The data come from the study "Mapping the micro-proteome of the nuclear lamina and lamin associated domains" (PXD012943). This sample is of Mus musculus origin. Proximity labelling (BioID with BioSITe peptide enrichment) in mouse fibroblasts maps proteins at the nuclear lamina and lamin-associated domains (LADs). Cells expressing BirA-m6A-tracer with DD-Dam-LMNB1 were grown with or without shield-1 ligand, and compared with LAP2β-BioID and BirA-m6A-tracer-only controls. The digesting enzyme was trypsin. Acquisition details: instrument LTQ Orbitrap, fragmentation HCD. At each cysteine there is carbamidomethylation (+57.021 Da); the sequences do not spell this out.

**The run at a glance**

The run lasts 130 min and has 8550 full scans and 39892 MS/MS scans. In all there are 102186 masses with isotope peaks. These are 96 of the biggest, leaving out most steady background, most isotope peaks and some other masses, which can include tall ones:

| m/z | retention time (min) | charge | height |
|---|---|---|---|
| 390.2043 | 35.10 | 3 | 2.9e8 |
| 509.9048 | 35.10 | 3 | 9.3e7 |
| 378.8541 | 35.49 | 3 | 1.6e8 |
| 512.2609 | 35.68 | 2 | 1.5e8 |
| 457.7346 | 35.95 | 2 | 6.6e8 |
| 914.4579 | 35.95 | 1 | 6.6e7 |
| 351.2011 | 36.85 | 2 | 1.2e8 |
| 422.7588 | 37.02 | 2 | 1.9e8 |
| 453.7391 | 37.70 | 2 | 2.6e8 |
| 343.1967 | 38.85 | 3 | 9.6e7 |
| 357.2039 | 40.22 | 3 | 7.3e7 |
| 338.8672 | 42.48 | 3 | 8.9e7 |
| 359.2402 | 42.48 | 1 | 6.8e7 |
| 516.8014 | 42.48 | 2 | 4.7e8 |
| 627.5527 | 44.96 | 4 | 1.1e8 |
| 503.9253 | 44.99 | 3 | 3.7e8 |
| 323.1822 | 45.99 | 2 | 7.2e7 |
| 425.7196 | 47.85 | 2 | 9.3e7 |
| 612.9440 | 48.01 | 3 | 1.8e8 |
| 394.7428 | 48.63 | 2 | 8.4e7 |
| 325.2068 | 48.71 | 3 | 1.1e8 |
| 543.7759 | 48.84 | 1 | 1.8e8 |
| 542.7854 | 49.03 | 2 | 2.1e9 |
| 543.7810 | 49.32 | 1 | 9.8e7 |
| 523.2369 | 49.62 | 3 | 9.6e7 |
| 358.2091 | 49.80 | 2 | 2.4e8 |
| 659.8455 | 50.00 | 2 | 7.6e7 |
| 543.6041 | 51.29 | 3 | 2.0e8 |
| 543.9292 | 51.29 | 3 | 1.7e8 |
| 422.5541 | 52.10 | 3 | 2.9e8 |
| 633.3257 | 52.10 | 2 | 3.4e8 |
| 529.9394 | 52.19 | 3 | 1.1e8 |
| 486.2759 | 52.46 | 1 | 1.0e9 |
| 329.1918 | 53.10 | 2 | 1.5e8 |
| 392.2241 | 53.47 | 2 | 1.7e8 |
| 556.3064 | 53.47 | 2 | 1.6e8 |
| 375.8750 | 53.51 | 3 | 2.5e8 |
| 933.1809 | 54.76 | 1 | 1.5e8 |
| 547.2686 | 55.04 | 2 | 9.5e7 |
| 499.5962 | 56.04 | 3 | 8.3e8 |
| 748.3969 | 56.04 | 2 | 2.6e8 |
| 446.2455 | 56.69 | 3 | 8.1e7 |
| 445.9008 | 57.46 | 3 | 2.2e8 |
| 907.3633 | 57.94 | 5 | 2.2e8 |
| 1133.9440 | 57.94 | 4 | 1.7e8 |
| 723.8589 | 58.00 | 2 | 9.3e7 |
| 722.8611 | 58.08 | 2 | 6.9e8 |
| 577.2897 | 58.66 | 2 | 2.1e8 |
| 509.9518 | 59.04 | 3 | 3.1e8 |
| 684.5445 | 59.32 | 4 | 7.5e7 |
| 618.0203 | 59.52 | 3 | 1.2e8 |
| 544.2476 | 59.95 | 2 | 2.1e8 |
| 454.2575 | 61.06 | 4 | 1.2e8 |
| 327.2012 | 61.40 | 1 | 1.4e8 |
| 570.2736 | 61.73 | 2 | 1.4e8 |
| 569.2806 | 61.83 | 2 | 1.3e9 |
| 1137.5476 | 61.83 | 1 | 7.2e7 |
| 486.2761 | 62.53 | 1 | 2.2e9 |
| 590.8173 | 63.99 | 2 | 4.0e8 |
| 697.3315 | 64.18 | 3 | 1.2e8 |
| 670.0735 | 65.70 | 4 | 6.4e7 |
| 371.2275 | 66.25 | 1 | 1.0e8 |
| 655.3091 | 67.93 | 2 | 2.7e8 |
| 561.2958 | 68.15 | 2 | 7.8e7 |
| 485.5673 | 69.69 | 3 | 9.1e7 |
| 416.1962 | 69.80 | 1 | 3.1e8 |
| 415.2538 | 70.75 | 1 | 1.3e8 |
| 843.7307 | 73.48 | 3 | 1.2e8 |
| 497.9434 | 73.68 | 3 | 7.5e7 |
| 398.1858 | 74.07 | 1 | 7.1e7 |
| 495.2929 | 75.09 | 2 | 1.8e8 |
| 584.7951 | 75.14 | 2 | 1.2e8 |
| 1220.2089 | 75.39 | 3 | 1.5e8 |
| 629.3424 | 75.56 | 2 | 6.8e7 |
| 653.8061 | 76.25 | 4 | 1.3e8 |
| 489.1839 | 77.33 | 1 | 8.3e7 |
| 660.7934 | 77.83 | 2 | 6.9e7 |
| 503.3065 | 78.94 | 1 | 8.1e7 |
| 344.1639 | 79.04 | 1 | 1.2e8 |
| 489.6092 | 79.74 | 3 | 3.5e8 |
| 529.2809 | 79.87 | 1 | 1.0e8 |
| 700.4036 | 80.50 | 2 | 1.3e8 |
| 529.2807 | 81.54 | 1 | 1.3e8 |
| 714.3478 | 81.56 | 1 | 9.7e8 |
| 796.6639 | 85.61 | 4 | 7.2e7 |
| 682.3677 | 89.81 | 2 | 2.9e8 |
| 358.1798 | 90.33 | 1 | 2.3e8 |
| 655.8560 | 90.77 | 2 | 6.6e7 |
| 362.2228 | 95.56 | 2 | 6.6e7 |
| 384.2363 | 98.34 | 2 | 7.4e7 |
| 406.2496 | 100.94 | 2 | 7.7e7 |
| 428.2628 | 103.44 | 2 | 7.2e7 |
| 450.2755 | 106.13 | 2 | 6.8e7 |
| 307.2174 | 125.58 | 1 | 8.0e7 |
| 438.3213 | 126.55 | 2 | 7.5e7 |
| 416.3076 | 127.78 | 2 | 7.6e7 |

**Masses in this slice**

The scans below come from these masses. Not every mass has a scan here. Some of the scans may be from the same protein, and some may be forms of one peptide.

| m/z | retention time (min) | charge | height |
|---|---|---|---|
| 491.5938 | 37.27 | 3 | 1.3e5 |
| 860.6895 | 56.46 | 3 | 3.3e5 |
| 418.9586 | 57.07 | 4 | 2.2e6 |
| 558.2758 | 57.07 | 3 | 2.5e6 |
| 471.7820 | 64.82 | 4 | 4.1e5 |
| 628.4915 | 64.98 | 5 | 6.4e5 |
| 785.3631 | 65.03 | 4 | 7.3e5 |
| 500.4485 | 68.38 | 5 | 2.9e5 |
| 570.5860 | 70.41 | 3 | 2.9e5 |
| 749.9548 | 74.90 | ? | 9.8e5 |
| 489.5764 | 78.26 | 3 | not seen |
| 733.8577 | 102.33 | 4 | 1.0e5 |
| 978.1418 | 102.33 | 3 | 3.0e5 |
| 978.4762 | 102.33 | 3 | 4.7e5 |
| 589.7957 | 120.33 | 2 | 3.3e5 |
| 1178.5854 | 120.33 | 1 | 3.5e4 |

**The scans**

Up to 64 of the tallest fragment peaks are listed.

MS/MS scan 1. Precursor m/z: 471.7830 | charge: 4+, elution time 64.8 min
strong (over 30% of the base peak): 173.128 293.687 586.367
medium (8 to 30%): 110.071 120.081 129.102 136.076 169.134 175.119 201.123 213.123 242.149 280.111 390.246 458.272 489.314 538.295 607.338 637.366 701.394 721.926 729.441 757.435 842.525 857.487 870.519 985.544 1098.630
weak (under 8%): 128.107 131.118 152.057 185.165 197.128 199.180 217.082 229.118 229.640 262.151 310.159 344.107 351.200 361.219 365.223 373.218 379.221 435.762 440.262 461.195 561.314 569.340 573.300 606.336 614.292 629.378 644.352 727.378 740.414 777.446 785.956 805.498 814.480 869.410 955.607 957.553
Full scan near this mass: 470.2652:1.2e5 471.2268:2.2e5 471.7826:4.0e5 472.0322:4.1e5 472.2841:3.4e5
Candidate: TVLQYRPVLIDPVSRK [0.99]
From: RNA-binding protein 12B-A (Rbm12b1, Q80YR9) (or a close relative)
Fragment matches:
- 173.13: a2
- 586.37: y5
- 293.69: y5^2+
- 201.12: b2
- 701.39: y6
- 390.25: y3
- 489.31: y4
- 136.08: imm Y
- 721.93: y12^2+
- 129.10: y1-18
- 169.13: PV-28 internal
- 242.15: LQ internal
- 785.96: y13^2+
- 569.34: y5-17
- 561.31: LQYR internal
- 197.13: PV internal
- 814.48: y7
- 229.12: ID internal
- 777.45: y13-17^2+
- 373.22: y3-17
- 440.26: PVSR internal
- 957.55: b8
- 351.20: y6^2+

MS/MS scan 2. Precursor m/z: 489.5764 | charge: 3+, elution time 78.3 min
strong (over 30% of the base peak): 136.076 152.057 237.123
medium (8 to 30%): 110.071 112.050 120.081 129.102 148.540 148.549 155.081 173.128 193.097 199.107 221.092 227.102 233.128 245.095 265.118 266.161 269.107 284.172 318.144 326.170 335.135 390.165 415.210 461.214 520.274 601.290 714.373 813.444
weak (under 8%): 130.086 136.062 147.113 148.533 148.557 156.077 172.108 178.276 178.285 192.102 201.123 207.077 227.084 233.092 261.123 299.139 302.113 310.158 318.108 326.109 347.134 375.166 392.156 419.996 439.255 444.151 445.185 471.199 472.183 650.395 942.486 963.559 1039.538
Candidate: TYYPEVLWMHK [0.99]
From: Zinc finger protein 516 (Znf516, Q7TSH3)
Fragment matches:
- 136.08: imm Y
- 237.12: a2
- 227.10: PE internal
- 284.17: y2
- 326.17: PEV internal
- 520.27: y8^2+
- 714.37: y5
- 110.07: imm H
- 813.44: y6
- 265.12: b2
- 199.11: PE-28 internal
- 601.29: y4
- 415.21: y3
- 129.10: y1-18
- 266.16: y2-18
- 269.11: MH internal
- 233.13: YP-28 internal
- 390.17: YPE internal
- 147.11: y1
- 942.49: y7
- 261.12: YP internal
- 1039.54: y8
- 130.09: y1-17
- 439.26: PEVL internal

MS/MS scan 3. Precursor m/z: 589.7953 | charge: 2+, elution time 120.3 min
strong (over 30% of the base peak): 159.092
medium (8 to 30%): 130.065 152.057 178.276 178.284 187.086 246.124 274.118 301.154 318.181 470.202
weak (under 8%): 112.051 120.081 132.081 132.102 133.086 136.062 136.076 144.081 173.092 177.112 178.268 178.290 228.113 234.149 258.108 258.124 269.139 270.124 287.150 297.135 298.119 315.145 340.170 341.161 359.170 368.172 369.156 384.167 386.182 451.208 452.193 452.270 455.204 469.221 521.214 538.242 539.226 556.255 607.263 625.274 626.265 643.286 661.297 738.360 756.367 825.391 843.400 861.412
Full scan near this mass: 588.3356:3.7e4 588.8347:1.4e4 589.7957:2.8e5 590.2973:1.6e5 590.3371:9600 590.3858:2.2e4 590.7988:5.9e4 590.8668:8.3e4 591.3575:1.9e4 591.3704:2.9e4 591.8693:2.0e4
Candidate: QWATSSLSWL [0.99]
From: Origin recognition complex subunit 4 (Orc4, O88708)
Fragment matches:
- 159.09: imm W
- 470.20: b4-17
- 246.12: SW-28 internal
- 274.12: SW internal
- 318.18: y2
- 843.40: b8-18
- 315.15: b2
- 386.18: b3
- 132.10: y1
- 298.12: b2-17
- 643.29: b6-18
- 369.16: b3-17
- 556.26: b5-18
- 287.15: a2
- 297.14: b2-18
- 469.22: b4-18
- 861.41: b8
- 756.37: b7-18
- 258.12: WA internal
- 368.17: b3-18
- 661.30: b6
- 173.09: AT internal
- 359.17: WAT internal
- 341.16: WAT-18 internal

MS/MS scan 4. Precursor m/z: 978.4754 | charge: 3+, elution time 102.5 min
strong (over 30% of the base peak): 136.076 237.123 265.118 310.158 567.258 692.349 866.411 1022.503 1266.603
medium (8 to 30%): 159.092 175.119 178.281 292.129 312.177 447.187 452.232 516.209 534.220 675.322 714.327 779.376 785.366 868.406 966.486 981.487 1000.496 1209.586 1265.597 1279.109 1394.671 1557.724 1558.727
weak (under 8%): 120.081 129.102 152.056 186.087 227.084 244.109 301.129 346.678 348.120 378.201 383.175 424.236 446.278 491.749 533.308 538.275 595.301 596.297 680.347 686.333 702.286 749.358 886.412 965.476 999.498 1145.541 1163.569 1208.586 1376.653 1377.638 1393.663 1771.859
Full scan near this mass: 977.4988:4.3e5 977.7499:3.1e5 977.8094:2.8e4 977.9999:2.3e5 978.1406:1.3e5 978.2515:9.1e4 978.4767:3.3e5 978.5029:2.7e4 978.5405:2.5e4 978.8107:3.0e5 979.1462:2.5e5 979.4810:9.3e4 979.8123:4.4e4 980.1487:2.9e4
Candidate: TYIPK[Biotin]DFATLYQGWGVSSPGPEHR at M+1 [0.90]
From: Zinc finger protein 516 (Znf516, Q7TSH3)
Fragment matches:
- 237.12: a2
- 265.12: b2
- 136.08: imm Y
- 866.41: y8
- 567.26: PK[Biotin]D internal
- 692.35: y6
- 1266.60: y12 M+1
- 1022.50: y10
- 159.09: imm W
- 312.18: y2
- 1265.60: y12
- 452.23: PK[Biotin] internal
- 175.12: y1
- 779.38: y7
- 1394.67: y13 M+1
- 714.33: PK[Biotin]DF internal
- 785.37: PK[Biotin]DFA internal
- 292.13: YQ internal
- 675.32: y6-17
- 1209.59: y11 M+1
- 966.49: y9 M+1
- 1208.59: y11
- 965.48: y9
- 424.24: PK[Biotin]-28 internal
- 346.68: y6^2+
- 120.08: imm F
- 378.20: b3
- 301.13: GWG internal
- 1393.66: y13
- 538.28: y4
- 886.41: PK[Biotin]DFAT internal
- 244.11: GW internal
- 1376.65: y13-17
- 680.35: IPK[Biotin]D internal
- 186.09: QG internal
- 1145.54: b8-17
- 595.30: y5

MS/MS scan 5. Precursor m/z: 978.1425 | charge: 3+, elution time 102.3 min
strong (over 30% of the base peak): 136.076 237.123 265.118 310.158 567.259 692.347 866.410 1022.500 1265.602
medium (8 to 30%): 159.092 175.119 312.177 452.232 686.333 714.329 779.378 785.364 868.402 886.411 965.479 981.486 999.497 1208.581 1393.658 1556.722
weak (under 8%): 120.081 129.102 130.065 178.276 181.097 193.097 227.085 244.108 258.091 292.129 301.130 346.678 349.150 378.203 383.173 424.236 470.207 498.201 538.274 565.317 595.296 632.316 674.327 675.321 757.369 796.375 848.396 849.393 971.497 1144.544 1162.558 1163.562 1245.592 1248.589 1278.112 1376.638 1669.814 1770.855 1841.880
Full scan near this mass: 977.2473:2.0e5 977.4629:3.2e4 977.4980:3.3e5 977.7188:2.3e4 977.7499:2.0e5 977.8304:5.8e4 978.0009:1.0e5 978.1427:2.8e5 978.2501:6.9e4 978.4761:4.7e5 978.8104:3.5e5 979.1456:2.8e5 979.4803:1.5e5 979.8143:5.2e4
Candidate: TYIPK[Biotin]DFATLYQGWGVSSPGPEHR [0.90]
From: Zinc finger protein 516 (Znf516, Q7TSH3)
Fragment matches:
- 237.12: a2
- 265.12: b2
- 1022.50: y10
- 692.35: y6
- 866.41: y8
- 567.26: PK[Biotin]D internal
- 136.08: imm Y
- 1265.60: y12
- 452.23: PK[Biotin] internal
- 312.18: y2
- 785.36: PK[Biotin]DFA internal
- 779.38: y7
- 159.09: imm W
- 714.33: PK[Biotin]DF internal
- 1208.58: y11
- 1556.72: y14
- 1393.66: y13
- 175.12: y1
- 965.48: y9
- 886.41: PK[Biotin]DFAT internal
- 346.68: y6^2+
- 595.30: y5
- 675.32: y6-17
- 1376.64: y13-17
- 538.27: y4
- 292.13: YQ internal
- 470.21: K[Biotin]D internal
- 1278.11: y21^2+
- 1770.86: y16
- 424.24: PK[Biotin]-28 internal
- 1841.88: y17
- 1669.81: y15
- 1163.56: b8 M+1
- 244.11: GW internal
- 378.20: b3
- 349.15: YQG internal
- 565.32: IPK[Biotin] internal
- 1162.56: b8
- 848.40: y8-18
- 1144.54: b8-18
- 120.08: imm F
- 1245.59: b9-18
- 301.13: GWG internal

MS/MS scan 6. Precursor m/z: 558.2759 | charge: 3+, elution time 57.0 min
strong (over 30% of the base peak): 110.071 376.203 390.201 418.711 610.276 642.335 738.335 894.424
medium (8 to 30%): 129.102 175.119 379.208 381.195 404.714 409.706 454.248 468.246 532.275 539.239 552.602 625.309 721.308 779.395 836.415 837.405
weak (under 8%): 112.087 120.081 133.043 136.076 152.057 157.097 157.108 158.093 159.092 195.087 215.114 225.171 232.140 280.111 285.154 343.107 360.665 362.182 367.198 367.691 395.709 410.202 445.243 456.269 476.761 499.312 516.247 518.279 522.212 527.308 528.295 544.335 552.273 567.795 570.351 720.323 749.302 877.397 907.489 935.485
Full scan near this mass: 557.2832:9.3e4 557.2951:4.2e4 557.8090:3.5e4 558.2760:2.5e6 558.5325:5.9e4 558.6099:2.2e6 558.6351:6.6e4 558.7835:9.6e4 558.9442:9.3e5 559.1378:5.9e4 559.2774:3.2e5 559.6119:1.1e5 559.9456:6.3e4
Candidate: RLWADHGVQACFGR [0.99]
From: Guanine nucleotide-binding protein G(i) subunit alpha-2 (Gnai2, P08752)
Fragment matches:
- 642.34: b5
- 418.71: b7^2+
- 738.34: y6
- 390.20: b6^2+
- 894.42: y8
- 110.07: imm H
- 610.28: y5
- 837.41: y7
- 721.31: y6-17
- 539.24: y4
- 468.25: b8^2+
- 532.28: b9^2+
- 552.60: prec-17^3+
- 409.71: b7-18^2+
- 836.42: b7
- 625.31: b5-17
- 381.20: b6-18^2+
- 379.21: y3
- 779.40: b6
- 129.10: GV-28 internal
- 175.12: y1
- 527.31: b4
- 516.25: y9^2+
- 410.20: b7-17^2+
- 877.40: y8-17
- 232.14: y2
- 120.08: imm F
- 935.49: b8
- 907.49: a8
- 362.18: y3-17
- 522.21: y4-17
- 195.09: HG internal
- 552.27: prec-18^3+
- 567.80: b10^2+
- 158.09: y1-17
- 499.31: a4
- 133.04: imm C(cam)
- 157.11: y1-18
- 112.09: imm R-17
- 215.11: y2-17
- 157.10: GV internal
- 456.27: b3
- 159.09: imm W
- 285.15: GVQ internal

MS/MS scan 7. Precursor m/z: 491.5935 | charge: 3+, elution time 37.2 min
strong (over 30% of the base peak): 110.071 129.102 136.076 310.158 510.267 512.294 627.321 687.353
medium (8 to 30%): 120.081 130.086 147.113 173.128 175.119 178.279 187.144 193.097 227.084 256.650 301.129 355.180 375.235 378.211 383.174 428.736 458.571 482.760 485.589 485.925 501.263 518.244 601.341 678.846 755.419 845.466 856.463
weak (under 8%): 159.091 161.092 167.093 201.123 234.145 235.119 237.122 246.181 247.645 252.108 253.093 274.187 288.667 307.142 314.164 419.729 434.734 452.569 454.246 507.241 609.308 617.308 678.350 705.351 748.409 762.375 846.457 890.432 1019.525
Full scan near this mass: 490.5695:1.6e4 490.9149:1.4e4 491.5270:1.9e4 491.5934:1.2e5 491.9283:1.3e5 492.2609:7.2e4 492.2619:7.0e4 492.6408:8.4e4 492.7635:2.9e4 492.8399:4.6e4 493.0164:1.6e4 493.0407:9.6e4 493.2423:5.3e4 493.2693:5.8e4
Candidate: VK[Biotin]YTKDHTVR [0.90]
From: Transcription intermediary factor 1-beta (Trim28, Q62318)
Fragment matches:
- 110.07: imm H
- 136.08: imm Y
- 512.29: y4
- 510.27: y8^2+
- 627.32: y5
- 687.35: y9^2+
- 175.12: y1
- 375.24: y3
- 428.74: y7^2+
- 256.65: y4^2+
- 485.93: prec-18^3+ M+1
- 173.13: TV-28 internal
- 485.59: prec-18^3+
- 378.21: y6^2+
- 856.46: y7
- 755.42: y6
- 501.26: y8-18^2+
- 458.57: y9^3+
- 518.24: K[Biotin]Y internal
- 678.85: y9-17^2+
- 253.09: DH internal
- 617.31: b3
- 678.35: y9-18^2+
- 314.16: y5^2+
- 846.46: b5
- 1019.53: y8
- 274.19: y2
- 454.25: b2
- 419.73: y7-18^2+
- 201.12: TV internal
- 609.31: y5-18
- 247.65: y4-18^2+

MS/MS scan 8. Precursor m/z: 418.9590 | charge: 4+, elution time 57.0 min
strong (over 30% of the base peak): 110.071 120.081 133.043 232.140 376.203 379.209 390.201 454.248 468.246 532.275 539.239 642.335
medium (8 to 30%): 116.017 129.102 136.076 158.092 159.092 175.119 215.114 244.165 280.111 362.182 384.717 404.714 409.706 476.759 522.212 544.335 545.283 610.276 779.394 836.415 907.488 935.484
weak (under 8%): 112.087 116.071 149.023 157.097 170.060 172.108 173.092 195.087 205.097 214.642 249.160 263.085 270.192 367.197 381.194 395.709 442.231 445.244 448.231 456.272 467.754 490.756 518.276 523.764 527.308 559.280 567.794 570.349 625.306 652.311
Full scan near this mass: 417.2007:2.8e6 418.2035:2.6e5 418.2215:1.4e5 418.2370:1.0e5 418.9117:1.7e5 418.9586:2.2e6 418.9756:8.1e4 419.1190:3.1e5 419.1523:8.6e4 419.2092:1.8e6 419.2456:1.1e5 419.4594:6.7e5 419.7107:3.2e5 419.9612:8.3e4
Same neutral mass as scan 6, in a different charge state and at about the same time. Shared peaks include that scan's b8^2+, b9^2+, b10^2+, y1, y2, y3, y4 and y5.
Candidate: RLWADHGVQACFGR [0.99]
From: Guanine nucleotide-binding protein G(i) subunit alpha-2 (Gnai2, P08752)
Fragment matches:
- 379.21: y3
- 642.34: b5
- 390.20: b6^2+
- 232.14: y2
- 468.25: b8^2+
- 120.08: imm F
- 539.24: y4
- 110.07: imm H
- 532.28: b9^2+
- 133.04: imm C(cam)
- 175.12: y1
- 215.11: y2-17
- 836.42: b7
- 158.09: y1-17
- 935.48: b8
- 129.10: GV-28 internal
- 779.39: b6
- 409.71: b7-18^2+
- 610.28: y5
- 522.21: y4-17
- 362.18: y3-17
- 907.49: a8
- 159.09: imm W
- 527.31: b4
- 567.79: b10^2+
- 381.19: b6-18^2+
- 523.76: b9-17^2+
- 270.19: b2
- 625.31: b5-17
- 559.28: b10-17^2+
- 157.10: GV internal
- 456.27: b3
- 112.09: imm R-17
- 205.10: FG internal
- 195.09: HG internal

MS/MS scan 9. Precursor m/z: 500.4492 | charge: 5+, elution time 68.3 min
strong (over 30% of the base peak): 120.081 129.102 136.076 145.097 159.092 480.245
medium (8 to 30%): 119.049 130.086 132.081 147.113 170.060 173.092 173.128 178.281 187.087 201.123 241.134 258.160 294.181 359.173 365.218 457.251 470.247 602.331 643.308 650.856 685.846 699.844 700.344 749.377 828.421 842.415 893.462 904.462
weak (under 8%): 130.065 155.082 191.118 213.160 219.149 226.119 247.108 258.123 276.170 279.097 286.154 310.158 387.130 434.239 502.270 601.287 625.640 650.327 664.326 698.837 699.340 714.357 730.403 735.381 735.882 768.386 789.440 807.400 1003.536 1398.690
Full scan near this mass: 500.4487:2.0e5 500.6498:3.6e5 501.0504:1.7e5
Candidate: TAWVFDDKYKRPGYGAYDAFK [0.90]
From: Eukaryotic translation initiation factor 2 subunit 1 (Eif2s1, Q6ZWX6)
Fragment matches:
- 136.08: imm Y
- 120.08: imm F
- 159.09: imm W
- 145.10: a2
- 129.10: y1-18
- 480.25: y4
- 147.11: y1
- 294.18: y2
- 365.22: y3
- 258.16: WV-28 internal
- 130.09: y1-17
- 173.09: b2
- 643.31: y5
- 359.17: b3
- 286.15: WV internal
- 768.39: y13^2+
- 276.17: y2-18
- 258.12: AW internal
- 279.10: YD internal
- 155.08: b2-18
Apparently also in the isolation window: SIPSLVDGFKPGQR [z=3] - b2 201.12, y4 457.25, y7 789.44, y8 904.46, y9 1003.54

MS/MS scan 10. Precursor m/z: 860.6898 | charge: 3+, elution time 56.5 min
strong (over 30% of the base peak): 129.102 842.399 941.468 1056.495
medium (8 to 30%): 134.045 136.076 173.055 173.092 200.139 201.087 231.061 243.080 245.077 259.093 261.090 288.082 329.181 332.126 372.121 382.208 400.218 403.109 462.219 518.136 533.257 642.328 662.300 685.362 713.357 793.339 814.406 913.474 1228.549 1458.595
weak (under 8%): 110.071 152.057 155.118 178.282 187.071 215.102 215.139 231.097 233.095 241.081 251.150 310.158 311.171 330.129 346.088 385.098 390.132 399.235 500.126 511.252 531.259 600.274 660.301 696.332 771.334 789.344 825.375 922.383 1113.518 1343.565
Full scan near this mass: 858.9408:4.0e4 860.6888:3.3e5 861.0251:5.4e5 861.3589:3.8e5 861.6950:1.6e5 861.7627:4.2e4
Candidate: LERENAEVDGDDDAEEMEAKAED [0.99]
From: Eukaryotic translation initiation factor 2 subunit 1 (Eif2s1, Q6ZWX6)
Fragment matches:
- 842.40: b7
- 1056.50: b9
- 941.47: b8
- 462.22: y4
- 713.36: b6
- 814.41: a7
- 201.09: AE internal
- 200.14: AK internal
- 533.26: y5
- 245.08: y2-18
- 1458.60: b13
- 685.36: a6
- 288.08: DGD internal
- 403.11: DGDD internal
- 662.30: y6
- 261.09: EM internal
- 1228.55: b11
- 173.09: AE-28 internal
- 173.06: DG internal
- 231.06: DD internal
- 372.12: EEM-18 internal
- 259.09: EE internal
- 400.22: EAKA internal
- 913.47: a8
- 793.34: y7
- 332.13: MEA internal
- 134.05: y1
- 382.21: b3-17
- 243.08: EM-18 internal
- 329.18: EAK internal
- 1343.57: b12
- 346.09: DDD internal
- 390.13: EEM internal
- 233.10: EM-28 internal
- 330.13: AEE internal
- 1113.52: b10
- 825.38: b7-17
- 399.24: b3
- 215.14: a2
- 696.33: b6-17
- 922.38: y8
- 215.10: VD internal
- 187.07: DA internal
- 311.17: EAK-18 internal
- 511.25: b4-17
- 241.08: EE-18 internal
- 231.10: EE-28 internal

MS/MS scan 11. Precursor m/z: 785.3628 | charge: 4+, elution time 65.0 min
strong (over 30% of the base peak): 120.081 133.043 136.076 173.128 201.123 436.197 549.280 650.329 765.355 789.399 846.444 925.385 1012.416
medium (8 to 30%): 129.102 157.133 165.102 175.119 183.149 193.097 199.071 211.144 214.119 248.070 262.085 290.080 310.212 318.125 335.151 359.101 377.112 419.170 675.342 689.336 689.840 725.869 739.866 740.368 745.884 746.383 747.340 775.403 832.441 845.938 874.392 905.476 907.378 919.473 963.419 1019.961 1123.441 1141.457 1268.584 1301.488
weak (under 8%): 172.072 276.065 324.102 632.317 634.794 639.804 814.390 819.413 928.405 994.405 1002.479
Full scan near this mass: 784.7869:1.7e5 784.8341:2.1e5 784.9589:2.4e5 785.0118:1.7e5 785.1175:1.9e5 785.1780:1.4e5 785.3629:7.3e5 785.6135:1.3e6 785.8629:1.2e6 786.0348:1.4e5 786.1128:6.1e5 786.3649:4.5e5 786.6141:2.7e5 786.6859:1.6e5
Candidate: TVYCNVHKHEPLVLFCESCDTLTCR [0.99]
From: Transcription intermediary factor 1-beta (Trim28, Q62318)
Fragment matches:
- 136.08: imm Y
- 173.13: a2
- 765.36: y6
- 650.33: y5
- 120.08: imm F
- 436.20: y3
- 925.39: y7
- 1012.42: y8
- 846.44: b14^2+ M+1
- 549.28: y4
- 789.40: b13^2+
- 133.04: imm C(cam)
- 201.12: b2
- 845.94: b14^2+
- 1141.46: y9
- 175.12: y1
- 335.15: y2
- 919.47: b15^2+
- 310.21: PLV internal
- 1268.58: b10
- 211.14: PL internal
- 377.11: CES internal
- 183.15: PL-28 internal
- 290.08: CE internal
- 359.10: CES-18 internal
- 747.34: y6-18
- 1123.44: y9-18
- 740.37: b12^2+ M+1
- 318.13: y2-17
- 419.17: y3-17
- 262.09: TC internal
- 739.87: b12^2+
- 1301.49: y10
- 874.39: b7
- 907.38: y7-18
- 214.12: NV internal
- 248.07: SC internal
- 634.79: b10^2+
- 1002.48: b8
- 994.41: y8-18
- 324.10: YC internal
- 276.07: CD internal
- 632.32: y5-18

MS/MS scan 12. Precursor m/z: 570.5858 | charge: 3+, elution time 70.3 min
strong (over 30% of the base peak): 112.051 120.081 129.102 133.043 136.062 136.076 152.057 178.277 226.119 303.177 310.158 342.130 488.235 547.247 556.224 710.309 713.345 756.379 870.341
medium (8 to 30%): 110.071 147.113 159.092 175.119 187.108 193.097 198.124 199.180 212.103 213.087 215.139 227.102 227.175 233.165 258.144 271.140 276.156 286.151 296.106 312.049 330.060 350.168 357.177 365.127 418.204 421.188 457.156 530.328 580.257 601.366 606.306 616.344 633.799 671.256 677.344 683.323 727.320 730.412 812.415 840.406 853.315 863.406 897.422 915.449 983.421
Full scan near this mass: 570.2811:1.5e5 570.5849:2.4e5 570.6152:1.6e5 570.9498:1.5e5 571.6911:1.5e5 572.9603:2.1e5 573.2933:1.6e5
Candidate: SKGFCFLCYEDQR [0.99]
From: RNA-binding motif protein, X-linked 2 (Rbmx2, Q8R0F5)
Fragment matches:
- 136.08: imm Y
- 303.18: y2
- 120.08: imm F
- 710.31: y5
- 870.34: y6
- 547.25: y4
- 133.04: imm C(cam)
- 175.12: y1
- 727.32: b6
- 418.20: y3
- 580.26: b5
- 365.13: GFC internal
- 286.15: y2-17
- 812.42: a7
- 840.41: b7
- 853.32: y6-17
- 983.42: y7
- 198.12: b2-18
- 421.19: CFL internal

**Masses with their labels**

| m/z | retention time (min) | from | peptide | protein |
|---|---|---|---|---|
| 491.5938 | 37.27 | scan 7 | VK[Biotin]YTKDHTVR | Trim28 |
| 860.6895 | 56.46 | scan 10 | LERENAEVDGDDDAEEMEAKAED | Eif2s1 |
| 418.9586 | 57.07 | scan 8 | RLWADHGVQACFGR | Gnai2 |
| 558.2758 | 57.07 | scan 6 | RLWADHGVQACFGR | Gnai2 |
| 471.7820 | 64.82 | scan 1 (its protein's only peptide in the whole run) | TVLQYRPVLIDPVSRK | Rbm12b1 (or a close relative) (rests on one peptide) |
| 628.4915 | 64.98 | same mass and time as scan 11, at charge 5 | TVYCNVHKHEPLVLFCESCDTLTCR | Trim28 |
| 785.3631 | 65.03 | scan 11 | TVYCNVHKHEPLVLFCESCDTLTCR | Trim28 |
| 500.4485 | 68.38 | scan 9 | TAWVFDDKYKRPGYGAYDAFK | Eif2s1 |
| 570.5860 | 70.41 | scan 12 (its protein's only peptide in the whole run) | SKGFCFLCYEDQR | Rbmx2 (rests on one peptide) |
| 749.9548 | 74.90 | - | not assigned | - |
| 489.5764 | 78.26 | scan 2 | TYYPEVLWMHK | Znf516 |
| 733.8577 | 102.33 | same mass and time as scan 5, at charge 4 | TYIPK[Biotin]DFATLYQGWGVSSPGPEHR | Znf516 |
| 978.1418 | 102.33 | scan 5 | TYIPK[Biotin]DFATLYQGWGVSSPGPEHR | Znf516 |
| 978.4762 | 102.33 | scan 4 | TYIPK[Biotin]DFATLYQGWGVSSPGPEHR at M+1 | Znf516 |
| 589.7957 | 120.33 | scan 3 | QWATSSLSWL | Orc4 |
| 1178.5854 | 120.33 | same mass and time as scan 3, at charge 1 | QWATSSLSWL | Orc4 |

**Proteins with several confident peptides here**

- Scans 2, 4 and 5: 2 peptides of Zinc finger protein 516 (Znf516, Q7TSH3). These scans cover residues 762-772 and 1052-1075 of its 1157 residues.
- Scans 7 and 11: 2 peptides of Transcription intermediary factor 1-beta (Trim28, Q62318). These scans cover residues 185-194 and 207-231 of its 834 residues.
- Scans 9 and 10: 2 peptides of Eukaryotic translation initiation factor 2 subunit 1 (Eif2s1, Q6ZWX6). These scans cover residues 134-154 and 293-315 of its 315 residues.